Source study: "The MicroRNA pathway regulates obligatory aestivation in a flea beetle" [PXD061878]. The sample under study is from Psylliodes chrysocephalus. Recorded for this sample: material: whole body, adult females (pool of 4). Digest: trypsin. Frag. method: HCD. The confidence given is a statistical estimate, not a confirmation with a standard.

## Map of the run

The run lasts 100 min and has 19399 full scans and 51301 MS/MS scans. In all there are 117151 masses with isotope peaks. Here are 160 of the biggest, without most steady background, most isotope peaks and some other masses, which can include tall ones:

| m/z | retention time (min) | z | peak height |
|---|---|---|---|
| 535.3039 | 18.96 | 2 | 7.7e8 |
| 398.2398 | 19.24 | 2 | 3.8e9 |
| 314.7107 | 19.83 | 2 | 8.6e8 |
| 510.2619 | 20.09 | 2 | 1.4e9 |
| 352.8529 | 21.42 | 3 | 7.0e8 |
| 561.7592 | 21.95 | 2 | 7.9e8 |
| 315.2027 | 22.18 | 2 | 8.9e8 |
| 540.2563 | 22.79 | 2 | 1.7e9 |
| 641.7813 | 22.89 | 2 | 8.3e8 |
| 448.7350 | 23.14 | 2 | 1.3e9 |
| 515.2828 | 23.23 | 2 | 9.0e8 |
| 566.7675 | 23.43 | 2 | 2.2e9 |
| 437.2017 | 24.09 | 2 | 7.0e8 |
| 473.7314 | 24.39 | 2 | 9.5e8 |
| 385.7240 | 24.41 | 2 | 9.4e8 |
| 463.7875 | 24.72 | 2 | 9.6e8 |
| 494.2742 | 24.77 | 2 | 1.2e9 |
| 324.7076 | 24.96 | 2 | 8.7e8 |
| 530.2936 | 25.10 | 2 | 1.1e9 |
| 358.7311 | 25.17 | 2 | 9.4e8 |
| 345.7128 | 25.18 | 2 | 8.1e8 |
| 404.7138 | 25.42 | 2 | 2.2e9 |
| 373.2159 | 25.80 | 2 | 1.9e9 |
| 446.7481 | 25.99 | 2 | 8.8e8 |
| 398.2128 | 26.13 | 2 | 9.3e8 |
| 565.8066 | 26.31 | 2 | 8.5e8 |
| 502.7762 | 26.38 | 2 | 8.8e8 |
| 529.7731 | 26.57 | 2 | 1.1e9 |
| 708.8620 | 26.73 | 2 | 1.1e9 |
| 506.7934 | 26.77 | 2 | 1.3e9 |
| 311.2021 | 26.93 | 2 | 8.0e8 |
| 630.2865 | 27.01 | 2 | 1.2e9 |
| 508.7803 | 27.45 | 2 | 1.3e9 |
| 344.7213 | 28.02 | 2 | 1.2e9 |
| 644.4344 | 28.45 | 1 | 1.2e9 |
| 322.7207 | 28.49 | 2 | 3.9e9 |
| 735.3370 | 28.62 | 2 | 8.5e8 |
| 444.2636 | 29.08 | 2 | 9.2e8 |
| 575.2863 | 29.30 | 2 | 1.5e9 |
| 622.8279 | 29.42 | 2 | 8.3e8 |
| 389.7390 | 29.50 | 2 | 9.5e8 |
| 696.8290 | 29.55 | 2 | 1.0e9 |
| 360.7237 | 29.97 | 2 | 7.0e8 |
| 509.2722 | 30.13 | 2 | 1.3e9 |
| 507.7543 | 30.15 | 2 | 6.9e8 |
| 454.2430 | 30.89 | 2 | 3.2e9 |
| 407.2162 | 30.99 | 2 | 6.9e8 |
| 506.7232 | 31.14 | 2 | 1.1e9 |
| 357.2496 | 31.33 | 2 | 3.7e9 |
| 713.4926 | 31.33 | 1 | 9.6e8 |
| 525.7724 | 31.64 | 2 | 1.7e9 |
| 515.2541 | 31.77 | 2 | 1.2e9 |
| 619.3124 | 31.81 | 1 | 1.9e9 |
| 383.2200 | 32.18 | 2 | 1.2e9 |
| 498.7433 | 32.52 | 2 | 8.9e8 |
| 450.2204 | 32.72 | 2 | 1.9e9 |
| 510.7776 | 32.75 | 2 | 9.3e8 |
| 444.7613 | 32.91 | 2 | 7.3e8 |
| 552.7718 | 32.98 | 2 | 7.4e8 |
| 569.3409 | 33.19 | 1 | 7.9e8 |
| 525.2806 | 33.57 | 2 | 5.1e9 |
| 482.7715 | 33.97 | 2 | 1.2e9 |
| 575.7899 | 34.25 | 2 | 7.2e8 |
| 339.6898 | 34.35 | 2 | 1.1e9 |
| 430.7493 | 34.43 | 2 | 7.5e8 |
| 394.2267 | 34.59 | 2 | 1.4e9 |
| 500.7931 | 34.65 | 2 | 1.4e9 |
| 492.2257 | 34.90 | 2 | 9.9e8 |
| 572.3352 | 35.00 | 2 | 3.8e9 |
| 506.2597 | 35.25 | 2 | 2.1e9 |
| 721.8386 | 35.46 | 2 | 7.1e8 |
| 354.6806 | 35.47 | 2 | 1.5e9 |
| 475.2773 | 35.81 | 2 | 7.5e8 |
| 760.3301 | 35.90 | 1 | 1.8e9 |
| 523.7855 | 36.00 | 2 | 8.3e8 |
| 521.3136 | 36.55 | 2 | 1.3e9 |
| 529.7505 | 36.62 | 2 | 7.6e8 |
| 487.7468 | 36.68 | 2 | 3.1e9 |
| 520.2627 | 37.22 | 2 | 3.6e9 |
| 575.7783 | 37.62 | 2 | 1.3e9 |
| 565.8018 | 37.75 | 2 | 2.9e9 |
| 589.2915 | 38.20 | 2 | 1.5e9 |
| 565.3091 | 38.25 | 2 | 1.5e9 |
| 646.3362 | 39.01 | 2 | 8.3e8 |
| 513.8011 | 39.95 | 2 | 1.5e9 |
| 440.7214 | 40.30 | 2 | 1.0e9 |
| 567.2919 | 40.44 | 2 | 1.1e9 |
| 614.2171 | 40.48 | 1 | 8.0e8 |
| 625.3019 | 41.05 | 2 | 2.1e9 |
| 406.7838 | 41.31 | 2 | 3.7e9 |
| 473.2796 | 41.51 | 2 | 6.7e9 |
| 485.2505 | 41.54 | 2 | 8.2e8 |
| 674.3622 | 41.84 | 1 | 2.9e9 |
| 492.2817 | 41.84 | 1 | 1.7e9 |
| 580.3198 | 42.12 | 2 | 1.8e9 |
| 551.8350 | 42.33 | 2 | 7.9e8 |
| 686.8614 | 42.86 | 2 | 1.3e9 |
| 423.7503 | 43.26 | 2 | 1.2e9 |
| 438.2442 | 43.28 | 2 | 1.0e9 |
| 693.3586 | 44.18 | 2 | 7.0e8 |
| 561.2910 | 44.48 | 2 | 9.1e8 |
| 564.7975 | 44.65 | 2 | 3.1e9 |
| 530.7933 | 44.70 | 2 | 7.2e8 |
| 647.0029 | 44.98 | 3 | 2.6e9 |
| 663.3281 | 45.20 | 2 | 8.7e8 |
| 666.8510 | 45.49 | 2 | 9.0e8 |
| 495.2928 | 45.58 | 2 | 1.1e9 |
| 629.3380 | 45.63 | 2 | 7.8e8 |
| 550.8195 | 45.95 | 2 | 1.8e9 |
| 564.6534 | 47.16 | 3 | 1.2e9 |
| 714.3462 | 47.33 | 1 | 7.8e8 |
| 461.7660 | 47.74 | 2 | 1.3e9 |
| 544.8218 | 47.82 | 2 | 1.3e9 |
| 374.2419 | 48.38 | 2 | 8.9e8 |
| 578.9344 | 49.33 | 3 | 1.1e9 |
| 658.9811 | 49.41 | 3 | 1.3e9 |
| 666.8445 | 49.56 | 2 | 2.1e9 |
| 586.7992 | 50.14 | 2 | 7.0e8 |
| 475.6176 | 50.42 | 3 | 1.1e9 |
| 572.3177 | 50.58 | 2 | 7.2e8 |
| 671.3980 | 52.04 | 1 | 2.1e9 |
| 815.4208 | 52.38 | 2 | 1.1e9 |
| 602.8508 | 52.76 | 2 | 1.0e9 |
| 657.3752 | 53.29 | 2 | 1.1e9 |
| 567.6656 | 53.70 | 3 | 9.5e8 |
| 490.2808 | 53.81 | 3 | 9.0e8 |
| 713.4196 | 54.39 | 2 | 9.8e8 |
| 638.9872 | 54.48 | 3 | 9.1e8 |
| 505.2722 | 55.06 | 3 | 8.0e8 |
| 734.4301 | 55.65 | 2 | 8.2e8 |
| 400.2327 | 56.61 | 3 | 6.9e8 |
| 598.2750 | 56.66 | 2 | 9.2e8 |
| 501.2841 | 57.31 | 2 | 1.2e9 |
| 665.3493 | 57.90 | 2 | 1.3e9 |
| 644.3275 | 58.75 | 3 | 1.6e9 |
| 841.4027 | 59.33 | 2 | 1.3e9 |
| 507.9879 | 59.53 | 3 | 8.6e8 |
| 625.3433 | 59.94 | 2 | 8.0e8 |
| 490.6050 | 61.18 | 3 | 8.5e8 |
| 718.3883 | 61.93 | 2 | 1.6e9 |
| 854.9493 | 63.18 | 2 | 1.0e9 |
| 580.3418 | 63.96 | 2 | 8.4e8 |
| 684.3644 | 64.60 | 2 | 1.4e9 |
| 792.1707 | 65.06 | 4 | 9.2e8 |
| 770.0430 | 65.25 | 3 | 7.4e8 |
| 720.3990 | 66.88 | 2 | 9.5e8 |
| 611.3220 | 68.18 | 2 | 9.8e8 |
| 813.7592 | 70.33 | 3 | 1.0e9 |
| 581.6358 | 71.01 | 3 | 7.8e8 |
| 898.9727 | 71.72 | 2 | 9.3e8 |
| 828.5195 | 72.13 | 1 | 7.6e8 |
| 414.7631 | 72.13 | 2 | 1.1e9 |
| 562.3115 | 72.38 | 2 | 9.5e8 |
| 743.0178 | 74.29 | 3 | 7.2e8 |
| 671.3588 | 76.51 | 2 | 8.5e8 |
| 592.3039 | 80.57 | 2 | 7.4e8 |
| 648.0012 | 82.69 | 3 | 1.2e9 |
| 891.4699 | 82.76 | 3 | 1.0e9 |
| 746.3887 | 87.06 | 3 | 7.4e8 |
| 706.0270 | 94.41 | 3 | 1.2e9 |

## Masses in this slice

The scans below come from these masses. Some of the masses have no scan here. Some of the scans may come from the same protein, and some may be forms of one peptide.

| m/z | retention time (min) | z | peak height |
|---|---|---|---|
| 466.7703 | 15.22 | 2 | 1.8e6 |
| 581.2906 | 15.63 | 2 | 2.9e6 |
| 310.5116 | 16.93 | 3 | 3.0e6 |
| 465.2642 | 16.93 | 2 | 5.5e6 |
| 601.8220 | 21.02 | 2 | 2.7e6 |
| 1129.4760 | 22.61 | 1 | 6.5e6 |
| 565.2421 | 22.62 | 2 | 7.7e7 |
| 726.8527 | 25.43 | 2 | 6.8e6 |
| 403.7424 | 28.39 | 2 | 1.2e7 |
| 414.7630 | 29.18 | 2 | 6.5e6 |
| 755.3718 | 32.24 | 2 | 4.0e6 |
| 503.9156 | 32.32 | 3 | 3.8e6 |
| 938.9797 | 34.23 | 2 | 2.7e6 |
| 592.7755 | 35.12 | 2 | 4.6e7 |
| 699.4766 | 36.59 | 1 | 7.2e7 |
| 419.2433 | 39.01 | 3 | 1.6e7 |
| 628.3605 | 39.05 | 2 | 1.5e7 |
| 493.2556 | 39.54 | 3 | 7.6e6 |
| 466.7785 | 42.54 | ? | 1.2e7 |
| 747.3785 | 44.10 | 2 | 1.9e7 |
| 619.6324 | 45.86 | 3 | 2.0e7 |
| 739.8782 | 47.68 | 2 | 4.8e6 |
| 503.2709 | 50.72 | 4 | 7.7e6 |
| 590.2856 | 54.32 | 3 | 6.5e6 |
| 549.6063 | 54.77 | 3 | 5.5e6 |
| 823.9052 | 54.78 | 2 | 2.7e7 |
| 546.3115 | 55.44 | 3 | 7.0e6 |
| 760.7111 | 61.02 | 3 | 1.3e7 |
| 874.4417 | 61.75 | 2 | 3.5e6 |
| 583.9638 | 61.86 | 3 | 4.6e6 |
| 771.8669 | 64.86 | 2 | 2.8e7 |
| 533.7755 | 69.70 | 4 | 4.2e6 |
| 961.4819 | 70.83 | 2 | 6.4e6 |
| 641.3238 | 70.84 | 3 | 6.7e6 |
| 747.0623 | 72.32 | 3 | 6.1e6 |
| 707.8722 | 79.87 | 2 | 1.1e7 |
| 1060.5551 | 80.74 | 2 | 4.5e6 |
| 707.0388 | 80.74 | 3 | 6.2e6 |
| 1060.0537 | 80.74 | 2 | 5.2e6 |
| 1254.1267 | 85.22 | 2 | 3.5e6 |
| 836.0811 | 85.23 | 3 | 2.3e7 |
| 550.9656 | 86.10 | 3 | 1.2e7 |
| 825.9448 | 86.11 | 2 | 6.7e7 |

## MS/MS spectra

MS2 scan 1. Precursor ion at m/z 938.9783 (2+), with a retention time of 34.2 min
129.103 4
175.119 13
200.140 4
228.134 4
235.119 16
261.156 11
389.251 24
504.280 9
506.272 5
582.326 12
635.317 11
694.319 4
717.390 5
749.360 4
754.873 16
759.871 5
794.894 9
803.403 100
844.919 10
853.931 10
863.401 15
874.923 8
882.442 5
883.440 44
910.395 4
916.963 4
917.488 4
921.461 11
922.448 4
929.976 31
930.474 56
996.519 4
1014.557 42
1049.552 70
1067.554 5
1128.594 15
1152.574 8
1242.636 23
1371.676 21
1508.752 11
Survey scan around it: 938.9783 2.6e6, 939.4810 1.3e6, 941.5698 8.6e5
Explained peaks:
* 175.12 = y(1)
* 389.25 = y(3)
* 504.28 = y(4)
* 717.39 = y(6)
* 917.49 = y(8)
* 1014.56 = y(9)
* 1128.59 = y(10)
* 1242.64 = y(11)
* 1371.68 = y(12)
* 1508.75 = y(13)
* 754.87 = y(13) 2+
* 803.40 = y(14) 2+
* 853.93 = y(15) 2+
* 882.44 = y(16) 2+
* 506.27 = b(5)
* 635.32 = b(6)
* 749.36 = b(7)
* 863.40 = b(8)
* 794.89 = y(14)-NH3 2+
* 844.92 = y(15)-H2O 2+
* 929.98 = p-H2O 2+
* 930.47 = p-NH3 2+
* 235.12 = internal PH
Call: LGTPHENNPLSNVDTLR (high)

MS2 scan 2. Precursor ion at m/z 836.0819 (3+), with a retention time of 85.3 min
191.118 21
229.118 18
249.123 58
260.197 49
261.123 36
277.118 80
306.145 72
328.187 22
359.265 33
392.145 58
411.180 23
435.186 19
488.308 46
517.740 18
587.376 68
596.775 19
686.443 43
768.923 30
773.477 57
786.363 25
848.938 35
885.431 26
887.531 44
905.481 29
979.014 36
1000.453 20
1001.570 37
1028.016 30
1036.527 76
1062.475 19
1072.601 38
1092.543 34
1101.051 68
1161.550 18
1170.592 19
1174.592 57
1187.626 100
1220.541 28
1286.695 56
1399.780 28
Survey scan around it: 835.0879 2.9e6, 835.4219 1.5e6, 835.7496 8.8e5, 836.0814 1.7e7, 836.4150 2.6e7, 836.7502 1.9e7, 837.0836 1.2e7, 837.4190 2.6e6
Explained peaks:
* 260.20 = y(2)
* 359.27 = y(3)
* 488.31 = y(4)
* 587.38 = y(5)
* 686.44 = y(6)
* 773.48 = y(7)
* 1001.57 = y(9)
* 1072.60 = y(10)
* 1187.63 = y(11)
* 1286.70 = y(12)
* 1399.78 = y(13)
* 768.92 = y(14) 2+
* 848.94 = y(15) 2+
* 905.48 = y(16) 2+
* 979.01 = y(17) 2+
* 1036.53 = y(18) 2+
* 1101.05 = y(19) 2+
* 1174.59 = y(20) 2+
* 306.15 = b(3)
* 435.19 = b(4)
* 1220.54 = b(10)
* 1170.59 = y(11)-NH3
* 1028.02 = y(18)-NH3 2+
* 1092.54 = y(19)-NH3 2+
* 229.12 = internal VE
* 249.12 = internal FE-CO
* 277.12 = internal FE
* 328.19 = internal LVD
* 392.15 = internal FED
* 411.18 = internal LC(cam)H
Call: SAFEDFLC(cam)HLVDANNSVVEVLK (high)

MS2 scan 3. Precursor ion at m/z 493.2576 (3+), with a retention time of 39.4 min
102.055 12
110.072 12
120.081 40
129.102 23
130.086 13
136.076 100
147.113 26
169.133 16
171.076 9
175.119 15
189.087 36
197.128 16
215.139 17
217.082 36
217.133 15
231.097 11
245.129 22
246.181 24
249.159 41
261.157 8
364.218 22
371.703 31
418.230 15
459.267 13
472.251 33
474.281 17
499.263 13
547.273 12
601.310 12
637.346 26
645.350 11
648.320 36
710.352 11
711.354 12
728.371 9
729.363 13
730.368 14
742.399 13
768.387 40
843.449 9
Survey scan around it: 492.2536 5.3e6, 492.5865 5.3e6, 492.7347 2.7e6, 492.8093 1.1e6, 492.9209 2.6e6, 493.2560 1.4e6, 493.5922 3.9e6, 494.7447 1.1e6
Explained peaks:
* 147.11 = y(1)
* 261.16 = y(2)
* 472.25 = y(4)
* 499.26 = y(8) 2+
* 601.31 = y(10) 2+
* 129.10 = y(1)-H2O
* 130.09 = y(1)-NH3
* 249.16 = a(2)
* 110.07 = immonium H
* 120.08 = immonium F
* 136.08 = immonium Y
Call: YLGFHQFLPNNK (fairly high)

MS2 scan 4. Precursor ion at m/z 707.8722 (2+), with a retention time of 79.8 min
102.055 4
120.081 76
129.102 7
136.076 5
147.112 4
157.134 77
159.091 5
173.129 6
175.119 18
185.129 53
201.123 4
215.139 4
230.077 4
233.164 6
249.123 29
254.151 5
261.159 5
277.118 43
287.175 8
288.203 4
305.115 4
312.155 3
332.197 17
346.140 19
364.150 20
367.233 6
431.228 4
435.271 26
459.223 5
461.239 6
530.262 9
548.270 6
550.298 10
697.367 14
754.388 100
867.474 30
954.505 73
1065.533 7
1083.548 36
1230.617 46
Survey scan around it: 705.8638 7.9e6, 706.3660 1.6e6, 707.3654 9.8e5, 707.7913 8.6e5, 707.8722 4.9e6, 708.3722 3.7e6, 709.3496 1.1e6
Explained peaks:
* 175.12 = y(1)
* 288.20 = y(2)
* 435.27 = y(3)
* 550.30 = y(4)
* 697.37 = y(5)
* 754.39 = y(6)
* 867.47 = y(7)
* 954.51 = y(8)
* 1083.55 = y(9)
* 1230.62 = y(10)
* 185.13 = b(2)
* 332.20 = b(3)
* 461.24 = b(4)
* 548.27 = b(5)
* 1065.53 = y(9)-H2O
* 530.26 = b(5)-H2O
* 157.13 = a(2)
* 173.13 = internal SI-CO
* 201.12 = internal SI
* 233.16 = internal IF-CO
* 249.12 = internal FE-CO
* 261.16 = internal IF
* 277.12 = internal FE
* 346.14 = internal FES-H2O
* 364.15 = internal FES
* 102.06 = immonium E
* 120.08 = immonium F
Call: AIFESIGFDFLR (high)

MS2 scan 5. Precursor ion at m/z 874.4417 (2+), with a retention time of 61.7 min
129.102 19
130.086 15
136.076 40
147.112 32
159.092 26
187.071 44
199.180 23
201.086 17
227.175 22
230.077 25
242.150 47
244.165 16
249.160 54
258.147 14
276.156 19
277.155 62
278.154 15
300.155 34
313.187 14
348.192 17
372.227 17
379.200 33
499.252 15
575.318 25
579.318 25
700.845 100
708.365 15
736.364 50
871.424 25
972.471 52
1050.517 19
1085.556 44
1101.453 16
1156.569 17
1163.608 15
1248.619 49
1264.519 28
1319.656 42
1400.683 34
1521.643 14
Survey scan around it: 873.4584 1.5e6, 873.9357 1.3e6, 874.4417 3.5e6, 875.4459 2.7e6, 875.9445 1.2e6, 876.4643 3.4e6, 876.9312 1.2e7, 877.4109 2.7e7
Explained peaks:
* 147.11 = y(1)
* 276.16 = y(2)
* 575.32 = y(4)
* 1156.57 = y(9)
* 1400.68 = y(11)
* 700.85 = y(11) 2+
* 736.36 = y(12) 2+
* 277.16 = b(2)
* 348.19 = b(3)
* 129.10 = y(1)-H2O
* 130.09 = y(1)-NH3
* 258.15 = y(2)-H2O
* 249.16 = a(2)
* 136.08 = immonium Y
* 159.09 = immonium W
Call: YLAPFSHDLEWLEK (fairly high)
Further peaks fit a co-eluting peptide: GELQAYLTYESITMK/2 at m/z 873.93, with b(2) 187.07, y(2) 278.15, b(3) 300.16, y(3) 379.20, b(5) 499.25, y(5) 579.32, y(7) 871.42, y(8) 972.47, y(9) 1085.56, y(10) 1248.62, y(11) 1319.66

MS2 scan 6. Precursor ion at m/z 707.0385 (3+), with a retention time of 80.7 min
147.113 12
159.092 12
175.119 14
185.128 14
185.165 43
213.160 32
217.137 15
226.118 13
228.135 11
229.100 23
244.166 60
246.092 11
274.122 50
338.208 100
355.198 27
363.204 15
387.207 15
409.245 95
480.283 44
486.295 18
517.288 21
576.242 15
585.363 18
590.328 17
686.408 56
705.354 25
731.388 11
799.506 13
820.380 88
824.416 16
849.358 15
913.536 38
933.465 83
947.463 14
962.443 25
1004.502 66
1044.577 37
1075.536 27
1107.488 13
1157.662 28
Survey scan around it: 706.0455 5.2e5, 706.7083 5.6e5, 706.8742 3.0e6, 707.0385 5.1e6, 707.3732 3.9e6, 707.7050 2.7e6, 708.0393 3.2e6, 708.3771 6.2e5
Explained peaks:
* 147.11 = y(1)
* 244.17 = y(2)
* 486.30 = y(4)
* 585.36 = y(5)
* 686.41 = y(6)
* 913.54 = y(8)
* 1044.58 = y(9)
* 1157.66 = y(10)
* 274.12 = b(3)
* 387.21 = b(4)
* 849.36 = b(8)
* 962.44 = b(9)
* 1075.54 = b(10)
* 355.20 = y(3)-H2O
Call: AAMISTC(cam)NILMNLTVLEPK (high)

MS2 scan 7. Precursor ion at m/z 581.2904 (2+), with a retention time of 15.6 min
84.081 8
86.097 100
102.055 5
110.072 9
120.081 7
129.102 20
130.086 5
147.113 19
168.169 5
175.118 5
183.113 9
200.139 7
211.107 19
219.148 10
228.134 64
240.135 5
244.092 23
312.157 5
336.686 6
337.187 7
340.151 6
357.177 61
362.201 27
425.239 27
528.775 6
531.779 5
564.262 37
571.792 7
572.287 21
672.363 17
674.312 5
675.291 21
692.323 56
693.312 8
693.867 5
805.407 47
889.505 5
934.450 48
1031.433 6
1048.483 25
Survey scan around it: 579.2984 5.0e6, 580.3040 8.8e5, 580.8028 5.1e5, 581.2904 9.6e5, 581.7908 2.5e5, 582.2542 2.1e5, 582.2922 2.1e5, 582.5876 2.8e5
Explained peaks:
* 147.11 = y(1)
* 362.20 = y(4)
* 564.26 = y(6)
* 692.32 = y(7)
* 805.41 = y(8)
* 934.45 = y(9)
* 1048.48 = y(10)
* 228.13 = b(2)
* 357.18 = b(3)
* 129.10 = y(1)-H2O
* 130.09 = y(1)-NH3
* 674.31 = y(7)-H2O
* 675.29 = y(7)-NH3
* 211.11 = b(2)-NH3
* 340.15 = b(3)-NH3
* 200.14 = a(2)
* 572.29 = p-H2O 2+
* 244.09 = internal NE
* 84.08 = immonium K-NH3
* 86.10 = immonium L/I
* 102.06 = immonium E
Call: INELQSDSGAK (high)

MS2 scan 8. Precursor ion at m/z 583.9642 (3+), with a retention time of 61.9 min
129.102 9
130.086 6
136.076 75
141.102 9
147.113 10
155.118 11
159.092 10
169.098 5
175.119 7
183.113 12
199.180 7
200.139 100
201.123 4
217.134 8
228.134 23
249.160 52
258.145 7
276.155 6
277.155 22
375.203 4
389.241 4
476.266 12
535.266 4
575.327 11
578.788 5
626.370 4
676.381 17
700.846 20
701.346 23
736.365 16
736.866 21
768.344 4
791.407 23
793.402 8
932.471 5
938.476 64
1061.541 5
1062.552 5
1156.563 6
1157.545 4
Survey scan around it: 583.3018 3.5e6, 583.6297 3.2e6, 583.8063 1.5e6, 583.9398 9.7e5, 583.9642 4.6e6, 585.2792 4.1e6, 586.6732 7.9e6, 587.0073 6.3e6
Explained peaks:
* 147.11 = y(1)
* 276.16 = y(2)
* 389.24 = y(3)
* 932.47 = y(7)
* 535.27 = y(8) 2+
* 1156.56 = y(9)
* 578.79 = y(9) 2+
* 700.85 = y(11) 2+
* 736.37 = y(12) 2+
* 277.16 = b(2)
* 736.87 = b(12) 2+
* 129.10 = y(1)-H2O
* 130.09 = y(1)-NH3
* 258.15 = y(2)-H2O
* 249.16 = a(2)
* 141.10 = internal AP-CO
* 169.10 = internal AP
* 136.08 = immonium Y
* 159.09 = immonium W
* 701.35 = y(11) 2+ isotope
Call: YLAPFSHDLEWLEK as its M+2 isotope (high)

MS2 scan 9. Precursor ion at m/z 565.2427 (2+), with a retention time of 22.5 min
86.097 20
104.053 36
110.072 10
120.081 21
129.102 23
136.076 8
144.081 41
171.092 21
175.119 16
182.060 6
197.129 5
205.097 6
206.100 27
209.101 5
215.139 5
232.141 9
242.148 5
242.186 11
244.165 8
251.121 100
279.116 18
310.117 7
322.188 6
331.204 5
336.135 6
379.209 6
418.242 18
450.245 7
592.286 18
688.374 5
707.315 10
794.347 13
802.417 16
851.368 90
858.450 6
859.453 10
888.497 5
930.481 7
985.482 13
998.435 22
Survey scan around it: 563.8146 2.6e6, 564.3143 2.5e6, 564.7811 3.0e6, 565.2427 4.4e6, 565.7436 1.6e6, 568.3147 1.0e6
Explained peaks:
* 175.12 = y(1)
* 592.29 = y(5)
* 707.32 = y(6)
* 794.35 = y(7)
* 851.37 = y(8)
* 998.44 = y(9)
* 279.12 = b(2)
* 336.14 = b(3)
* 251.12 = a(2)
* 205.10 = internal FG
* 104.05 = immonium M
* 120.08 = immonium F
Call: MFGSDSC(cam)VAR (high)

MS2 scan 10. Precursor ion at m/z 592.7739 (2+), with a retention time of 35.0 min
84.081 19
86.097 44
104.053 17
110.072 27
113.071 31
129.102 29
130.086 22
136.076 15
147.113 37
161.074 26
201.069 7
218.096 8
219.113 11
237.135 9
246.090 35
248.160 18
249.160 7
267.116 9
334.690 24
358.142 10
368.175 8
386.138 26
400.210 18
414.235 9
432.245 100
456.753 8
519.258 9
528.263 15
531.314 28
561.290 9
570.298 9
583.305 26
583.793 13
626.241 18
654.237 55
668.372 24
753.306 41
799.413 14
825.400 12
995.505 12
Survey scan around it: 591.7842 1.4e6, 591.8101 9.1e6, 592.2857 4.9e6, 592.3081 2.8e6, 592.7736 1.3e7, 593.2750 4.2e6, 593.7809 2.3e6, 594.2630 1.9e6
Explained peaks:
* 147.11 = y(1)
* 248.16 = y(2)
* 432.25 = y(4)
* 531.31 = y(5)
* 668.37 = y(6)
* 334.69 = y(6) 2+
* 799.41 = y(7)
* 400.21 = y(7) 2+
* 456.75 = y(8) 2+
* 386.14 = b(3)
* 654.24 = b(5)
* 753.31 = b(6)
* 129.10 = y(1)-H2O
* 130.09 = y(1)-NH3
* 414.24 = y(4)-H2O
* 358.14 = a(3)
* 626.24 = a(5)
* 237.14 = internal HV
* 368.18 = internal MHV
* 84.08 = immonium K-NH3
* 86.10 = immonium L/I
* 104.05 = immonium M
* 110.07 = immonium H
Call: C(pyrocam)EIMHVPSTK (medium)

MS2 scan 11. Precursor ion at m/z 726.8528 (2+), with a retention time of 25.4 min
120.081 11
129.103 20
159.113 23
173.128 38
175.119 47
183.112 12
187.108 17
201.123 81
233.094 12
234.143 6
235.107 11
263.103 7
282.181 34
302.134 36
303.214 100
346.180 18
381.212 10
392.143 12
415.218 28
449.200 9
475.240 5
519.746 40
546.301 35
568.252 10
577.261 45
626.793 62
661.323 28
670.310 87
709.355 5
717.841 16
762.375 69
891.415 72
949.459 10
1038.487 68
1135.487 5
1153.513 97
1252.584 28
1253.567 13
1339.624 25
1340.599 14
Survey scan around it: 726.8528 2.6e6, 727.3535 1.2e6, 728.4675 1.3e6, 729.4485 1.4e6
Explained peaks:
* 175.12 = y(1)
* 303.21 = y(2)
* 546.30 = y(4)
* 661.32 = y(5)
* 762.38 = y(6)
* 891.42 = y(7)
* 1038.49 = y(8)
* 519.75 = y(8) 2+
* 1153.51 = y(9)
* 577.26 = y(9) 2+
* 1252.58 = y(10)
* 626.79 = y(10) 2+
* 1339.62 = y(11)
* 670.31 = y(11) 2+
* 201.12 = b(2)
* 415.22 = b(4)
* 568.25 = y(9)-H2O 2+
* 183.11 = b(2)-H2O
* 282.18 = b(3)-H2O
* 173.13 = a(2)
* 717.84 = p-H2O 2+
* 159.11 = internal SV-CO
* 187.11 = internal SV
* 235.11 = internal DF-CO
* 263.10 = internal DF
* 302.13 = internal SVD
* 392.14 = internal DFE
* 449.20 = internal SVDF
* 120.08 = immonium F
Call: ISVDFETDQDKR (high)

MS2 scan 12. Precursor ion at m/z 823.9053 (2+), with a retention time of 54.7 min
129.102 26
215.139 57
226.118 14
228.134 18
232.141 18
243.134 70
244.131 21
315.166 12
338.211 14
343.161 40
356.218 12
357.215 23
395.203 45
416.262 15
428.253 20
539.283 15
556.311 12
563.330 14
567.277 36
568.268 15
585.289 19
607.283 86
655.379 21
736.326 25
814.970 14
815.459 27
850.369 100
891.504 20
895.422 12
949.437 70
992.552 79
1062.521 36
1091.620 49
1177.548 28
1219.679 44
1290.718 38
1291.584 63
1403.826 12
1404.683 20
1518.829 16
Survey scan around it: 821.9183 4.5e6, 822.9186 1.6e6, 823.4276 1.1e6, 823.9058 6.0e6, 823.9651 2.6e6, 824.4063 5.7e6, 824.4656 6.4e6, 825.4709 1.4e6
Explained peaks:
* 395.20 = y(3)
* 607.28 = y(5)
* 736.33 = y(6)
* 850.37 = y(7)
* 949.44 = y(8)
* 1062.52 = y(9)
* 1177.55 = y(10)
* 1291.58 = y(11)
* 1404.68 = y(12)
* 243.13 = b(2)
* 356.22 = b(3)
* 585.29 = b(5)
* 338.21 = b(3)-H2O
* 567.28 = b(5)-H2O
* 215.14 = a(2)
* 228.13 = internal IN
* 343.16 = internal IND
Call: ELINDLVNEPDGRY (high)
Further peaks fit a co-eluting peptide: KDIAQVTNTLFALGR/2 at m/z 823.97, with y(2) 232.14, b(2) 244.13, b(3) 357.22, y(4) 416.26, b(4) 428.25, b(5) 556.31, y(5) 563.33, b(6) 655.38, y(8) 891.50, y(9) 992.55, y(10) 1091.62, y(11) 1219.68, y(12) 1290.72, y(14) 1518.83

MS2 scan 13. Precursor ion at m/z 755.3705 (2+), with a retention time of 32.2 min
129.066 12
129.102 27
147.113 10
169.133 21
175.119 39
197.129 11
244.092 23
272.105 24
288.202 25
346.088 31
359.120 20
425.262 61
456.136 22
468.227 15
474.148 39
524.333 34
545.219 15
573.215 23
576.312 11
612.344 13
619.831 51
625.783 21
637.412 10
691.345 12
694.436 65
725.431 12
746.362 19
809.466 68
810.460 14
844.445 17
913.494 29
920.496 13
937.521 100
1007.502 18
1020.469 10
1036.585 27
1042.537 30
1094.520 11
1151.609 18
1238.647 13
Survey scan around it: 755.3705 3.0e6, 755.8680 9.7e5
Explained peaks:
* 175.12 = y(1)
* 288.20 = y(2)
* 425.26 = y(3)
* 524.33 = y(4)
* 637.41 = y(5)
* 694.44 = y(6)
* 809.47 = y(7)
* 937.52 = y(8)
* 1036.59 = y(9)
* 1151.61 = y(10)
* 576.31 = y(10) 2+
* 691.35 = y(12) 2+
* 129.07 = b(2)
* 244.09 = b(3)
* 359.12 = b(4)
* 474.15 = b(5)
* 573.22 = b(6)
* 920.50 = y(8)-NH3
* 456.14 = b(5)-H2O
* 545.22 = a(6)
* 746.36 = p-H2O 2+
* 346.09 = internal DDD
Call: GADDDVQDGLVHIR (high)

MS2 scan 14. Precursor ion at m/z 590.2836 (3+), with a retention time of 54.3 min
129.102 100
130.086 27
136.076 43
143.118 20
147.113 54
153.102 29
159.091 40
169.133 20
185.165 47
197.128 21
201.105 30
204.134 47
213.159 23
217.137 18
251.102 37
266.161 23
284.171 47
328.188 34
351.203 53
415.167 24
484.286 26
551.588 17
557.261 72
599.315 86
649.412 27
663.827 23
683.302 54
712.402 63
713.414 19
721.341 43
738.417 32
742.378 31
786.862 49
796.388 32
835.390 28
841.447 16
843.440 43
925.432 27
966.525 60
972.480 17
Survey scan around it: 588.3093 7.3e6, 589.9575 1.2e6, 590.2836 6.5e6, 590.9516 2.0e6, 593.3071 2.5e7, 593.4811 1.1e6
Explained peaks:
* 147.11 = y(1)
* 204.13 = y(2)
* 351.20 = y(3)
* 742.38 = y(6)
* 841.45 = y(7)
* 663.83 = y(11) 2+
* 721.34 = y(12) 2+
* 786.86 = y(13) 2+
* 835.39 = y(14) 2+
* 557.26 = y(14) 3+
* 197.13 = b(2)
* 129.10 = y(1)-H2O
* 130.09 = y(1)-NH3
* 169.13 = a(2)
* 136.08 = immonium Y
Call: VPMDSFNHVDYIFGK (high)

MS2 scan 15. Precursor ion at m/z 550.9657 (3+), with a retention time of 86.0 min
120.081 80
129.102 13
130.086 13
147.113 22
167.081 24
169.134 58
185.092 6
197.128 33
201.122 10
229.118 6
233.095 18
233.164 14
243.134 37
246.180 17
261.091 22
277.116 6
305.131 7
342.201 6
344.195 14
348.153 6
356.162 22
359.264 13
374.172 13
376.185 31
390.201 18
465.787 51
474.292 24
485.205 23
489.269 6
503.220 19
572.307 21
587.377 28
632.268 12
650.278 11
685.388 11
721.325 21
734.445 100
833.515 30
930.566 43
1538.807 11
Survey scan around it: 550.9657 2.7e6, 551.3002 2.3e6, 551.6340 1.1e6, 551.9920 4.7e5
Explained peaks:
* 147.11 = y(1)
* 246.18 = y(2)
* 359.26 = y(3)
* 474.29 = y(4)
* 587.38 = y(5)
* 734.45 = y(6)
* 833.52 = y(7)
* 930.57 = y(8)
* 465.79 = y(8) 2+
* 261.09 = b(2)
* 374.17 = b(3)
* 503.22 = b(4)
* 650.28 = b(5)
* 721.33 = b(6)
* 129.10 = y(1)-H2O
* 130.09 = y(1)-NH3
* 356.16 = b(3)-H2O
* 485.21 = b(4)-H2O
* 632.27 = b(5)-H2O
* 233.10 = a(2)
* 169.13 = internal PV-CO
* 197.13 = internal PV
* 201.12 = internal LD-CO
* 229.12 = internal LD
* 243.13 = internal LE
* 277.12 = internal EF
* 342.20 = internal LDI
* 344.20 = internal PVF
* 348.15 = internal EFA
* 376.19 = internal FLD
* 390.20 = internal LEF
* 489.27 = internal FLDI
* 572.31 = internal PVFLD
* 685.39 = internal PVFLDI
* 120.08 = immonium F
Call: EMLEFAPVFLDIVK (high)

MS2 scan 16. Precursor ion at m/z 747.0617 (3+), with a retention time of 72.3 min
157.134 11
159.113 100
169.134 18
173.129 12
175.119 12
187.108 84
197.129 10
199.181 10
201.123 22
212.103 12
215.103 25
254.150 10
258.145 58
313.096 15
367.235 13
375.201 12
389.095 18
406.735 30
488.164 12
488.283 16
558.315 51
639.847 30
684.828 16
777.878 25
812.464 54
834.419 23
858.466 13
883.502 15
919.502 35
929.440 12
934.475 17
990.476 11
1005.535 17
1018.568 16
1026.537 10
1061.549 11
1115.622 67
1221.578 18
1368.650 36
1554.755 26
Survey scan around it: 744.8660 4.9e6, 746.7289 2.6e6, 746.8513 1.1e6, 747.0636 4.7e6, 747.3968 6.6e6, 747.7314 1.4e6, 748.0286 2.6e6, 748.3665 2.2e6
Explained peaks:
* 1061.55 = y(9)
* 1221.58 = y(10)
* 1368.65 = y(11)
* 684.83 = y(11) 2+
* 1554.76 = y(13)
* 777.88 = y(13) 2+
* 834.42 = y(14) 2+
* 934.48 = y(16) 2+
* 1026.54 = y(18) 2+
* 187.11 = b(2)
* 258.15 = b(3)
* 159.11 = a(2)
* 173.13 = internal LS-CO
* 201.12 = internal LS
Call: SVALSIISVFC(cam)NEEELATKK as its M+1 isotope (fairly high)

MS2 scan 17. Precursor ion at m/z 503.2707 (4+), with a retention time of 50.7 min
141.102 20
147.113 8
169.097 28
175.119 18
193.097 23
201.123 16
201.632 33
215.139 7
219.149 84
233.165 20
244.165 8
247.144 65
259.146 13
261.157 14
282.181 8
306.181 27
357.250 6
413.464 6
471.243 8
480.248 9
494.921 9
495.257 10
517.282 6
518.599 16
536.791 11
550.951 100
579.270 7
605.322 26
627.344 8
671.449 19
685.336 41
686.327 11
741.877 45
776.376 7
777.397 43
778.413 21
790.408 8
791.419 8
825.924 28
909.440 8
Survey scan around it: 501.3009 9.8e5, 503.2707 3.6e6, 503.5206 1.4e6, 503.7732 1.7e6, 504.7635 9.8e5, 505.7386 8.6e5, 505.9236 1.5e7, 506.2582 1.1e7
Explained peaks:
* 175.12 = y(1)
* 201.63 = y(3) 2+
* 517.28 = y(4)
* 259.15 = y(4) 2+
* 480.25 = y(8) 2+
* 536.79 = y(9) 2+
* 605.32 = y(10) 2+
* 685.34 = y(11) 2+
* 741.88 = y(12) 2+
* 494.92 = y(12) 3+
* 777.40 = y(13) 2+
* 518.60 = y(13) 3+
* 825.92 = y(14) 2+
* 550.95 = y(14) 3+
* 413.46 = y(14) 4+
* 247.14 = b(2)
* 471.24 = y(8)-H2O 2+
* 219.15 = a(2)
* 141.10 = internal PA-CO
* 169.10 = internal PA
* 233.17 = internal FL-CO
* 261.16 = internal FL
* 282.18 = internal LPA
* 579.27 = internal PALC(cam)H
* 495.26 = y(12) 3+ isotope
Call: VFLPALC(cam)HLVVEDDARR (high)

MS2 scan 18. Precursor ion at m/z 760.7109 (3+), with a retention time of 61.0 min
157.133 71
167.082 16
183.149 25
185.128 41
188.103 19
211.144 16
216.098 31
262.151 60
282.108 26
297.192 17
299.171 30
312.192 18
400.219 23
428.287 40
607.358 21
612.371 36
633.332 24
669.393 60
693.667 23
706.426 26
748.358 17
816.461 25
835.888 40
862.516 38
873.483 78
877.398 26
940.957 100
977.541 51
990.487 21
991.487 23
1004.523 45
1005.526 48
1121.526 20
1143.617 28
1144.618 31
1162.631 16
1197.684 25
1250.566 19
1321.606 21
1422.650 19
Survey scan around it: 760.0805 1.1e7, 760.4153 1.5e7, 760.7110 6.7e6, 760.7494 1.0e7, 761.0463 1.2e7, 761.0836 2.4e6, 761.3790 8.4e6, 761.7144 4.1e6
Explained peaks:
* 262.15 = y(2)
* 633.33 = y(5)
* 748.36 = y(6)
* 877.40 = y(7)
* 990.49 = y(8)
* 1121.53 = y(9)
* 1250.57 = y(10)
* 1321.61 = y(11)
* 1422.65 = y(12)
* 835.89 = y(14) 2+
* 940.96 = y(16) 2+
* 991.49 = y(17) 2+
* 185.13 = b(2)
* 299.17 = b(3)
* 400.22 = b(4)
* 157.13 = a(2)
* 183.15 = internal PI-CO
* 188.10 = internal NT-CO
* 211.14 = internal PI
* 216.10 = internal NT
* 312.19 = internal TPI
Call: ALNTPITFTAEMLEDQKDSR (high)
Further peaks fit a co-eluting peptide: IVAHSVVGVDPSIMGFGPSPAIK/3 at m/z 760.08, with y(4) 428.29, b(6) 607.36, y(6) 612.37, y(7) 669.39, b(7) 706.43, y(8) 816.46, b(9) 862.52, y(9) 873.48, b(10) 977.54, y(10) 1004.52

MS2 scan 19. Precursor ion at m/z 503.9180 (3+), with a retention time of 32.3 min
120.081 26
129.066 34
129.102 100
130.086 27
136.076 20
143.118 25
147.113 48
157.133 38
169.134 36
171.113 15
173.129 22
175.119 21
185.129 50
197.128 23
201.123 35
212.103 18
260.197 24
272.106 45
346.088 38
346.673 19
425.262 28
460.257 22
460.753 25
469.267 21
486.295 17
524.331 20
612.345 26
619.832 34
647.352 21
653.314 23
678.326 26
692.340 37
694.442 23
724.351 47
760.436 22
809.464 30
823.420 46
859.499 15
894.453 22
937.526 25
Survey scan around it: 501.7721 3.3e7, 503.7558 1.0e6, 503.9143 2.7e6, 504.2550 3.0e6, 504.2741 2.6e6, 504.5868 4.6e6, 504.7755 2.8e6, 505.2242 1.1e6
Same neutral mass as scan 13, at another charge and at about the same time. The peaks in common include that scan's b(2), y(1), y(3), y(4), y(6), y(7) and y(8).
Explained peaks:
* 175.12 = y(1)
* 425.26 = y(3)
* 524.33 = y(4)
* 694.44 = y(6)
* 809.46 = y(7)
* 937.53 = y(8)
* 469.27 = y(8) 2+
* 129.07 = b(2)
* 460.26 = y(8)-H2O 2+
* 460.75 = y(8)-NH3 2+
* 346.09 = internal DDD
Call: GADDDVQDGLVHIR (fairly high)
Further peaks fit a co-eluting peptide: LAVAYDDLK/2 at m/z 504.27, with y(1) 147.11, b(2) 185.13, y(2) 260.20, y(5) 653.31, y(6) 724.35, y(7) 823.42, y(8) 894.45

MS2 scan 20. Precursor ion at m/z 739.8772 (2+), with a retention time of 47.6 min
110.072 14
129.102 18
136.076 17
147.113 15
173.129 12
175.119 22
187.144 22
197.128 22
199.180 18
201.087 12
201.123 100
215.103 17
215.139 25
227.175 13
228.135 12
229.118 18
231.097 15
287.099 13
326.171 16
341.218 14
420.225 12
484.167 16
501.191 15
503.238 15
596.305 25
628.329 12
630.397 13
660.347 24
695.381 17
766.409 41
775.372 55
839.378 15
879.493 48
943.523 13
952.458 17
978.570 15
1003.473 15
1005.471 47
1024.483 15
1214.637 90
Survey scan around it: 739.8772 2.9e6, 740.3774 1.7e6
Explained peaks:
* 147.11 = y(1)
* 839.38 = y(7)
* 952.46 = y(8)
* 201.09 = b(2)
* 129.10 = y(1)-H2O
Call: EAVNLLMNC(cam)VTSK (fairly high)

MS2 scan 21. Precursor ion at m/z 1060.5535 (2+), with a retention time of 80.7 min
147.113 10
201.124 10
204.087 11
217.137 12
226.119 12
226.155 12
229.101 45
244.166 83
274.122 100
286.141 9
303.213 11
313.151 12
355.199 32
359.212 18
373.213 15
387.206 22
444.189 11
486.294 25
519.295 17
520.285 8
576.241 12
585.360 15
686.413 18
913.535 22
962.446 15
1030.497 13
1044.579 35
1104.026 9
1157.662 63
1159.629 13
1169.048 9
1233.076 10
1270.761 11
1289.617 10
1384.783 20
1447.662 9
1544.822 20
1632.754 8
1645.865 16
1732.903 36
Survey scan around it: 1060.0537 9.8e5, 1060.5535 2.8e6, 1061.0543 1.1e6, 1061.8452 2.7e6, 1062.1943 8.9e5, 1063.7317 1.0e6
Explained peaks:
* 147.11 = y(1)
* 244.17 = y(2)
* 373.21 = y(3)
* 486.29 = y(4)
* 585.36 = y(5)
* 686.41 = y(6)
* 913.54 = y(8)
* 1044.58 = y(9)
* 1157.66 = y(10)
* 1270.76 = y(11)
* 1384.78 = y(12)
* 1544.82 = y(13)
* 1645.87 = y(14)
* 1732.90 = y(15)
* 274.12 = b(3)
* 387.21 = b(4)
* 962.45 = b(9)
* 226.16 = y(2)-H2O
* 355.20 = y(3)-H2O
* 359.21 = a(4)
* 201.12 = internal IS
Call: AAMISTC(cam)NILMNLTVLEPK as its M+1 isotope (high)

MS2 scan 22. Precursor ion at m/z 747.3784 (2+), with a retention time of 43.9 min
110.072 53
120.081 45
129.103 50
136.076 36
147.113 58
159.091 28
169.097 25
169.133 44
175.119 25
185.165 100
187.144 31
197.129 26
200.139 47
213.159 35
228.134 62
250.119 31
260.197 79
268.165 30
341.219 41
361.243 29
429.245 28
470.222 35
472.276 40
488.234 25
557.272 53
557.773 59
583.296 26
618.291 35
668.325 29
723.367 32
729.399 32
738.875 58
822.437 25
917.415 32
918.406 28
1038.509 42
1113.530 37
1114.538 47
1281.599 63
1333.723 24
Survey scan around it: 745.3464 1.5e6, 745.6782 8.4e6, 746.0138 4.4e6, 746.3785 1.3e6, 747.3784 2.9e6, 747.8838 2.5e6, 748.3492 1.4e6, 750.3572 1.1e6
Explained peaks:
* 147.11 = y(1)
* 723.37 = y(6)
* 822.44 = y(7)
* 1038.51 = y(9)
* 1281.60 = y(11)
* 213.16 = b(2)
* 129.10 = y(1)-H2O
* 185.17 = a(2)
* 120.08 = immonium F
Call: IVDQSEVFDNLSK (fairly high)

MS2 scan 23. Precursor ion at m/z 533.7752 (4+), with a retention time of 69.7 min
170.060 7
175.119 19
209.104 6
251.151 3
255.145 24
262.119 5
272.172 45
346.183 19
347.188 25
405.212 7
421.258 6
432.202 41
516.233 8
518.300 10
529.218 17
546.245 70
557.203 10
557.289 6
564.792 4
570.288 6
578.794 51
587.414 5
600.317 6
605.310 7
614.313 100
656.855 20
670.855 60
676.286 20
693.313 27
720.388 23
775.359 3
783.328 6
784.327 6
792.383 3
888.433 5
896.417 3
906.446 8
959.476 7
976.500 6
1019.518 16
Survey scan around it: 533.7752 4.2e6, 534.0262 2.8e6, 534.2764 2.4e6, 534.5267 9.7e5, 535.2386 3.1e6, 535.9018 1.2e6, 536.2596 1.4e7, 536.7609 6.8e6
Explained peaks:
* 175.12 = y(1)
* 272.17 = y(2)
* 432.20 = y(3)
* 546.25 = y(4)
* 693.31 = y(5)
* 792.38 = y(6)
* 976.50 = y(8)
* 557.29 = y(9) 2+
* 405.21 = b(3)
* 518.30 = b(4)
* 906.45 = b(7)
* 1019.52 = b(8)
* 578.79 = b(9) 2+
* 614.31 = b(10) 2+
* 670.86 = b(11) 2+
* 720.39 = b(12) 2+
* 255.15 = y(2)-NH3
* 529.22 = y(4)-NH3
* 676.29 = y(5)-NH3
* 775.36 = y(6)-NH3
* 959.48 = y(8)-NH3
* 888.43 = b(7)-H2O
* 605.31 = b(10)-H2O 2+
* 209.10 = internal HA
* 251.15 = internal LH
* 262.12 = internal FN
* 421.26 = internal VLHA
Call: KFEIC(cam)EVLHALVFNC(cam)PR (high)

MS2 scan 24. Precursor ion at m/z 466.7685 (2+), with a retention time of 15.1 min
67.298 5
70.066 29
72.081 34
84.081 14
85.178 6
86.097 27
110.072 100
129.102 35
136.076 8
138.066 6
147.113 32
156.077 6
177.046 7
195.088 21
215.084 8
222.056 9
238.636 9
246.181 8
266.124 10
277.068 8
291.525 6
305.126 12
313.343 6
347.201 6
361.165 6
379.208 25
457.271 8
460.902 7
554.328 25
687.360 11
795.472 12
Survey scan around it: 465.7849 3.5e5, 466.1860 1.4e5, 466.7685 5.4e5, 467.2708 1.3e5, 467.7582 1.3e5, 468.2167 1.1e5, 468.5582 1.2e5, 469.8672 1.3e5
Explained peaks:
* 147.11 = y(1)
* 246.18 = y(2)
* 554.33 = y(5)
* 795.47 = y(8)
* 195.09 = b(2)
* 266.12 = b(3)
* 379.21 = b(4)
* 238.64 = b(5) 2+
* 687.36 = b(7)
* 129.10 = y(1)-H2O
* 70.07 = immonium P
* 72.08 = immonium V
* 84.08 = immonium K-NH3
* 86.10 = immonium L/I
* 110.07 = immonium H
Call: HGALPPNVK (high)

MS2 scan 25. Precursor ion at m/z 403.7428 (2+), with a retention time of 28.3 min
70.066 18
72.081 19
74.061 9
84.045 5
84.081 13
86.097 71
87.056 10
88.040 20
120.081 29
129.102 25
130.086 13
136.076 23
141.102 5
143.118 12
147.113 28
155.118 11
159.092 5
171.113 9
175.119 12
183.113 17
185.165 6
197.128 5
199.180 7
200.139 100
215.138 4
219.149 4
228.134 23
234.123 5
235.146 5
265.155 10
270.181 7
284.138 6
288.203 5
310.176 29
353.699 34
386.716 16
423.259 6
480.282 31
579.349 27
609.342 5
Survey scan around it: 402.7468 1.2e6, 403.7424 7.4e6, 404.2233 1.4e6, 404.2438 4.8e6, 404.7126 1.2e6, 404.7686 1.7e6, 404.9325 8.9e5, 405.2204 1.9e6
Explained peaks:
* 147.11 = y(1)
* 310.18 = y(2)
* 423.26 = y(3)
* 480.28 = y(4)
* 579.35 = y(5)
* 228.13 = b(2)
* 129.10 = y(1)-H2O
* 130.09 = y(1)-NH3
* 87.06 = a(1)
* 200.14 = a(2)
* 143.12 = internal GL-CO
* 171.11 = internal GL
* 270.18 = internal LVG
* 72.08 = immonium V
* 84.08 = immonium K-NH3
* 86.10 = immonium L/I
* 136.08 = immonium Y
Call: NLVGLYK (high)

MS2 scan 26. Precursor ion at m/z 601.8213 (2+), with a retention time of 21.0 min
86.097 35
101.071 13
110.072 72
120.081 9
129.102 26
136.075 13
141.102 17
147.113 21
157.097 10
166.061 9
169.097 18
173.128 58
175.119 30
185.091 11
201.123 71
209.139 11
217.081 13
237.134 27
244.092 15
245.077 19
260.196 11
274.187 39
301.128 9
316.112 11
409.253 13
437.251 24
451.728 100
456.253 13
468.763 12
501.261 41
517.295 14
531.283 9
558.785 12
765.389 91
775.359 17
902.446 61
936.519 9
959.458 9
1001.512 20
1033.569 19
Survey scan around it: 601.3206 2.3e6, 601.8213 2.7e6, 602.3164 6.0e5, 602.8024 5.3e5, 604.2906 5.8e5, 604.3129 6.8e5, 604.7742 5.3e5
Explained peaks:
* 175.12 = y(1)
* 274.19 = y(2)
* 531.28 = y(4)
* 765.39 = y(6)
* 902.45 = y(7)
* 451.73 = y(7) 2+
* 1001.51 = y(8)
* 501.26 = y(8) 2+
* 201.12 = b(2)
* 437.25 = b(4)
* 173.13 = a(2)
* 409.25 = a(4)
* 209.14 = internal VH-CO
* 237.13 = internal VH
* 301.13 = internal HY
* 86.10 = immonium L/I
* 101.07 = immonium Q
* 110.07 = immonium H
* 136.08 = immonium Y
Call: SIVHYAQEVR as its M+1 isotope (high)

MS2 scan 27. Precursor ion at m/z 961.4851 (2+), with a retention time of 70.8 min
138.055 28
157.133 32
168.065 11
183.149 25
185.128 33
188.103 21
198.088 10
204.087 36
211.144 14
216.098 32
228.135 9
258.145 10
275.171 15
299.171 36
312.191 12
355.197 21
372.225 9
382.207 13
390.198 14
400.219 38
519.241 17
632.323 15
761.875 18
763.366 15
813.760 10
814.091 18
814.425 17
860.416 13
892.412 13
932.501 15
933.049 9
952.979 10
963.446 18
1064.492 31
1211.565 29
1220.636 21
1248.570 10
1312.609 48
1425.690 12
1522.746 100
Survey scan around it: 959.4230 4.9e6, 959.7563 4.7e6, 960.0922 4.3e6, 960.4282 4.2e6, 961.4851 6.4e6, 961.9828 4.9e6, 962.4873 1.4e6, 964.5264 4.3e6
Relative to scan 18, the neutral mass is about 358.16 Da lighter. The peaks in common include that scan's b(2), b(3) and b(4). Moved by the same mass: scan 18's y(5) to 275.17 (y(2) here), y(6) to 390.20 (y(3) here), y(7) to 519.24 (y(4) here), y(8) to 632.32 (y(5) here), y(9) to 763.37 (y(6) here).
Explained peaks:
* 275.17 = y(2)
* 390.20 = y(3)
* 519.24 = y(4)
* 632.32 = y(5)
* 763.37 = y(6)
* 892.41 = y(7)
* 963.45 = y(8)
* 1064.49 = y(9)
* 1211.57 = y(10)
* 1312.61 = y(11)
* 1425.69 = y(12)
* 1522.75 = y(13)
* 761.88 = y(13) 2+
* 185.13 = b(2)
* 299.17 = b(3)
* 400.22 = b(4)
* 258.15 = y(2)-NH3
* 860.42 = y(15)-H2O 2+
* 382.21 = b(4)-H2O
* 157.13 = a(2)
* 372.23 = a(4)
* 183.15 = internal PI-CO
* 188.10 = internal NT-CO
* 198.09 = internal NT-H2O
* 211.14 = internal PI
* 216.10 = internal NT
* 228.14 = internal LN
* 312.19 = internal TPI
Call: ALNTPITFTAEMLEDQK (high)

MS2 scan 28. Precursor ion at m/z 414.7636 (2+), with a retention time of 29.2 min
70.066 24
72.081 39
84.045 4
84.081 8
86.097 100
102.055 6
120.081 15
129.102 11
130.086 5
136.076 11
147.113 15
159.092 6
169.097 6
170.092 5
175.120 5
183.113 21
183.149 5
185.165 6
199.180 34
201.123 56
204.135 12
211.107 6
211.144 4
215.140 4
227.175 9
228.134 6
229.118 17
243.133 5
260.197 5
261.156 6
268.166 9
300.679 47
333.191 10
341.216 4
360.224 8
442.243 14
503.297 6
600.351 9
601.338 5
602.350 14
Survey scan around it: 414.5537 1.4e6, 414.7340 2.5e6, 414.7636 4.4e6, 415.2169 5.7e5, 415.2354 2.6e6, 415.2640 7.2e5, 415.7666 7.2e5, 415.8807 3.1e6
Explained peaks:
* 147.11 = y(1)
* 204.14 = y(2)
* 261.16 = y(3)
* 360.22 = y(4)
* 602.35 = y(6)
* 227.18 = b(2)
* 129.10 = y(1)-H2O
* 130.09 = y(1)-NH3
* 199.18 = a(2)
* 201.12 = internal EV-CO
* 211.11 = internal EV-H2O
* 215.14 = internal LE-CO
* 229.12 = internal EV
* 243.13 = internal LE
* 72.08 = immonium V
* 84.05 = immonium E-H2O
* 84.08 = immonium K-NH3
* 86.10 = immonium L/I
* 102.06 = immonium E
Call: IILEVGGK (medium)

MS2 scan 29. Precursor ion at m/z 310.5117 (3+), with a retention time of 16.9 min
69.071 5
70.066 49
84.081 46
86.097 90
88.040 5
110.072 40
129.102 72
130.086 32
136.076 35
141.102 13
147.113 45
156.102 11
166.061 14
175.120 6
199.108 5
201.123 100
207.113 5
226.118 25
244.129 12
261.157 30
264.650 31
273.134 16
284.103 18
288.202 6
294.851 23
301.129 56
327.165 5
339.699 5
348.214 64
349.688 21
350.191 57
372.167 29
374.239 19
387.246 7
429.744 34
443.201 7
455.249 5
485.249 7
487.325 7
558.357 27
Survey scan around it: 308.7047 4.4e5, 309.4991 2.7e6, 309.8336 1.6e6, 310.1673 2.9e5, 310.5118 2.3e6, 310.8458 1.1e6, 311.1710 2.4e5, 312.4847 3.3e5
Explained peaks:
* 147.11 = y(1)
* 261.16 = y(2)
* 374.24 = y(3)
* 487.33 = y(4)
* 558.36 = y(5)
* 348.21 = y(6) 2+
* 429.74 = y(7) 2+
* 372.17 = b(3)
* 443.20 = b(4)
* 129.10 = y(1)-H2O
* 130.09 = y(1)-NH3
* 244.13 = y(2)-NH3
* 339.70 = y(6)-NH3 2+
* 207.11 = a(2)
* 273.13 = internal YH-CO
* 301.13 = internal YH
* 485.25 = internal YHAL
* 84.08 = immonium K-NH3
* 86.10 = immonium L/I
* 110.07 = immonium H
* 136.08 = immonium Y
Call: AYHALLNK (high)

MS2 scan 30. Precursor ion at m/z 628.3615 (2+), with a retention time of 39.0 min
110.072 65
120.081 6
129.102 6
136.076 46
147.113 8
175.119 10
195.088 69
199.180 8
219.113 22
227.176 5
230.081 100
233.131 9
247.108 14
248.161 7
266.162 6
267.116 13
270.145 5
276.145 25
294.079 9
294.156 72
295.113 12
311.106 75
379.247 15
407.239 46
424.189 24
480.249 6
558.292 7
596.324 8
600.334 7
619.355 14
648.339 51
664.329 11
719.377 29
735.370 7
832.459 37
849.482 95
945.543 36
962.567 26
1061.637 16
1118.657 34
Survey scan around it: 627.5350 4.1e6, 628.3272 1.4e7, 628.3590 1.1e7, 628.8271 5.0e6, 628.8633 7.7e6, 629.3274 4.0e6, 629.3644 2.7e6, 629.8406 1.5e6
Explained peaks:
* 175.12 = y(1)
* 849.48 = y(7)
* 962.57 = y(8)
* 1061.64 = y(9)
* 1118.66 = y(10)
* 195.09 = b(2)
* 294.16 = b(3)
* 407.24 = b(4)
* 832.46 = y(7)-NH3
* 945.54 = y(8)-NH3
* 276.15 = b(3)-H2O
* 266.16 = a(3)
* 379.25 = a(4)
* 619.36 = p-H2O 2+
* 110.07 = immonium H
* 136.08 = immonium Y
Call: HGVIPLSTYLR (high)
Further peaks fit a co-eluting peptide: YM(ox)ILAPATMTK/2 at m/z 628.33, with y(1) 147.11, y(2) 248.16, b(2) 311.11, b(3) 424.19, y(4) 480.25, y(6) 648.34, y(7) 719.38

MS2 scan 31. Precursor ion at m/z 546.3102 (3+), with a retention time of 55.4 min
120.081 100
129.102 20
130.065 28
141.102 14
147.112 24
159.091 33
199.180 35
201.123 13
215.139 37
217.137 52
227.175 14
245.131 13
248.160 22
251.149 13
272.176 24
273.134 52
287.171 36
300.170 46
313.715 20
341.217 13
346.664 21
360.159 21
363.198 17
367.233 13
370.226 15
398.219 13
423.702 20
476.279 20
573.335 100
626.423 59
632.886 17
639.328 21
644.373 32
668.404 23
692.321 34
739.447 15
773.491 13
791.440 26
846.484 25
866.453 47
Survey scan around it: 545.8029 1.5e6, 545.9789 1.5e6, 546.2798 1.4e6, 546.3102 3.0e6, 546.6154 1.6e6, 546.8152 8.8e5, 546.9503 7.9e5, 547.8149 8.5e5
Explained peaks: no assignments
Call: unassigned

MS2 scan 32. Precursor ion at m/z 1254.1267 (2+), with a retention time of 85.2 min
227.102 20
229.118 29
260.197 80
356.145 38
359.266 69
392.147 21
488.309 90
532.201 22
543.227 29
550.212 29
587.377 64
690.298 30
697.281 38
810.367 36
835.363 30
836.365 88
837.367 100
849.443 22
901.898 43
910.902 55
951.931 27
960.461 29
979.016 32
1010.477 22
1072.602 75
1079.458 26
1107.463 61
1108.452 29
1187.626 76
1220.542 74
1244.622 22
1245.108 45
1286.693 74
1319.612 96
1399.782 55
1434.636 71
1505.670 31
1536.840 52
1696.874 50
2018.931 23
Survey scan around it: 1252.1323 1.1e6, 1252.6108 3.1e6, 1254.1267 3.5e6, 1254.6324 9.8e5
Explained peaks:
* 260.20 = y(2)
* 359.27 = y(3)
* 488.31 = y(4)
* 587.38 = y(5)
* 1072.60 = y(10)
* 1187.63 = y(11)
* 1286.69 = y(12)
* 1399.78 = y(13)
* 1536.84 = y(14)
* 1696.87 = y(15)
* 979.02 = y(17) 2+
* 550.21 = b(5)
* 697.28 = b(6)
* 810.37 = b(7)
* 1107.46 = b(9)
* 1220.54 = b(10)
* 1319.61 = b(11)
* 1434.64 = b(12)
* 1505.67 = b(13)
* 910.90 = b(16) 2+
* 2018.93 = b(18)
* 532.20 = b(5)-H2O
* 901.90 = b(16)-H2O 2+
* 1079.46 = a(9)
* 1244.62 = p-H2O 2+
* 1245.11 = p-NH3 2+
* 229.12 = internal VE
* 392.15 = internal FED
Call: SAFEDFLC(cam)HLVDANNSVVEVLK as its M+1 isotope (high)

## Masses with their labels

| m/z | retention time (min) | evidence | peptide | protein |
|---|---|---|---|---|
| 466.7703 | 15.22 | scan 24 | HGALPPNVK | Neurochondrin-like protein (A0A9P0GHT7) |
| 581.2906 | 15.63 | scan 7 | INELQSDSGAK | K Homology domain-containing protein (A0A9P0G6X1) |
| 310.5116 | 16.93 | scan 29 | AYHALLNK | Neurochondrin-like protein (A0A9P0GHT7) |
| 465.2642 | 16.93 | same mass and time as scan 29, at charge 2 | AYHALLNK | Neurochondrin-like protein (A0A9P0GHT7) |
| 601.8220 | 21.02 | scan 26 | SIVHYAQEVR as its M+1 isotope | Partial AB-hydrolase lipase domain-containing protein (A0A9P0CQ63) |
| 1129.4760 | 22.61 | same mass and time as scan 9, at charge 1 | MFGSDSC(cam)VAR | K Homology domain-containing protein (A0A9P0G6X1) |
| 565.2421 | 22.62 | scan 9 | MFGSDSC(cam)VAR | K Homology domain-containing protein (A0A9P0G6X1) |
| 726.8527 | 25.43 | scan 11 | ISVDFETDQDKR | Neurochondrin-like protein (A0A9P0GHT7) |
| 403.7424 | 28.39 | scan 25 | NLVGLYK | Partial AB-hydrolase lipase domain-containing protein (A0A9P0CQ63) |
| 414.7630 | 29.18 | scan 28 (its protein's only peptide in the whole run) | IILEVGGK (uncertain) | Large ribosomal subunit protein uL16m (A0A9P0GI06), if the peptide is right (rests on one peptide) |
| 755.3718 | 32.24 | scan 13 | GADDDVQDGLVHIR | Eukaryotic translation initiation factor eIF1 (A0A9P0CSK4) |
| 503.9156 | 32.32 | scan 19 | GADDDVQDGLVHIR | Eukaryotic translation initiation factor eIF1 (A0A9P0CSK4) |
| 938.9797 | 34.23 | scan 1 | LGTPHENNPLSNVDTLR | Neurochondrin-like protein (A0A9P0GHT7) |
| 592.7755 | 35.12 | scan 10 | C(pyrocam)EIMHVPSTK (uncertain) | K Homology domain-containing protein (A0A9P0G6X1), if the peptide is right |
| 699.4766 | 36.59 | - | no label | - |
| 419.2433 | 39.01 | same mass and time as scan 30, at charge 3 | HGVIPLSTYLR | Large ribosomal subunit protein eL21 (A0A9P0G1U1) |
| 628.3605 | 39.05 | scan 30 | HGVIPLSTYLR | Large ribosomal subunit protein eL21 (A0A9P0G1U1) |
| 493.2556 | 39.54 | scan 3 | YLGFHQFLPNNK | Partial AB-hydrolase lipase domain-containing protein (A0A9P0CQ63) |
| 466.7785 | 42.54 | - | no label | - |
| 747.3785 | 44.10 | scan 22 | IVDQSEVFDNLSK | Neurochondrin-like protein (A0A9P0GHT7) |
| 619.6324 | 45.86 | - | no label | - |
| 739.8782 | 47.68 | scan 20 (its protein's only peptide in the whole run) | EAVNLLMNC(cam)VTSK | SH3 domain-containing protein (A0A9P0G8B5) (rests on one peptide) |
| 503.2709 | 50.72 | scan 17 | VFLPALC(cam)HLVVEDDARR | Neurochondrin-like protein (A0A9P0GHT7) |
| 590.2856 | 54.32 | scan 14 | VPMDSFNHVDYIFGK | Partial AB-hydrolase lipase domain-containing protein (A0A9P0CQ63) |
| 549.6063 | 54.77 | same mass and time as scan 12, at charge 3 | ELINDLVNEPDGRY | K Homology domain-containing protein (A0A9P0G6X1) |
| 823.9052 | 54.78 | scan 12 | ELINDLVNEPDGRY | K Homology domain-containing protein (A0A9P0G6X1) |
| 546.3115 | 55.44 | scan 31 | no label | - |
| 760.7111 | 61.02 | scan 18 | ALNTPITFTAEMLEDQKDSR | Neurochondrin-like protein (A0A9P0GHT7) |
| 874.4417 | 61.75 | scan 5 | YLAPFSHDLEWLEK | Partial AB-hydrolase lipase domain-containing protein (A0A9P0CQ63) |
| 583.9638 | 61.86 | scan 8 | YLAPFSHDLEWLEK as its M+2 isotope | Partial AB-hydrolase lipase domain-containing protein (A0A9P0CQ63) |
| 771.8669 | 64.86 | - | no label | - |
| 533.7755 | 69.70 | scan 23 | KFEIC(cam)EVLHALVFNC(cam)PR | Neurochondrin-like protein (A0A9P0GHT7) |
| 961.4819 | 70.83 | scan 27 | ALNTPITFTAEMLEDQK | Neurochondrin-like protein (A0A9P0GHT7) |
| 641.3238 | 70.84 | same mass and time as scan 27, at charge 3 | ALNTPITFTAEMLEDQK | Neurochondrin-like protein (A0A9P0GHT7) |
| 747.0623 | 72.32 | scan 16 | SVALSIISVFC(cam)NEEELATKK as its M+1 isotope | Neurochondrin-like protein (A0A9P0GHT7) |
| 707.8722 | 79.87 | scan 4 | AIFESIGFDFLR | Neurochondrin-like protein (A0A9P0GHT7) |
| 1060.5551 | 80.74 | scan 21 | AAMISTC(cam)NILMNLTVLEPK as its M+1 isotope | Neurochondrin-like protein (A0A9P0GHT7) |
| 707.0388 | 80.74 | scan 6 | AAMISTC(cam)NILMNLTVLEPK | Neurochondrin-like protein (A0A9P0GHT7) |
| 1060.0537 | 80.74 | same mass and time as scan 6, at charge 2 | AAMISTC(cam)NILMNLTVLEPK | Neurochondrin-like protein (A0A9P0GHT7) |
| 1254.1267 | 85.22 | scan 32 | SAFEDFLC(cam)HLVDANNSVVEVLK as its M+1 isotope | Neurochondrin-like protein (A0A9P0GHT7) |
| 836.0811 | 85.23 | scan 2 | SAFEDFLC(cam)HLVDANNSVVEVLK | Neurochondrin-like protein (A0A9P0GHT7) |
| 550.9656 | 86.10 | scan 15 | EMLEFAPVFLDIVK | Neurochondrin-like protein (A0A9P0GHT7) |
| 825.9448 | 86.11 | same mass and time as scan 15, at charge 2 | EMLEFAPVFLDIVK | Neurochondrin-like protein (A0A9P0GHT7) |

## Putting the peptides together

- Scans 1, 2, 4, 6, 11, 15, 16, 17, 18, 21, 22, 23, 24, 27, 29 and 32: 14 peptides of Neurochondrin-like protein (PSYICH_LOCUS10951, A0A9P0GHT7). These scans cover residues 47-58, 77-110, 189-225, 429-462, 499-550 and 677-707 of its 730 residues.
- Scans 3, 5, 8, 14, 25 and 26: 5 peptides of Partial AB-hydrolase lipase domain-containing protein (PSYICH_LOCUS4970, A0A9P0CQ63). These scans cover residues 314-339, 393-402 and 463-484 of its 504 residues.
- Scans 7, 9 and 12: 3 peptides of K Homology domain-containing protein (PSYICH_LOCUS1067, A0A9P0G6X1). These scans cover residues 66-76, 92-101 and 104-117 of its 117 residues. Scan 10 may belong here too.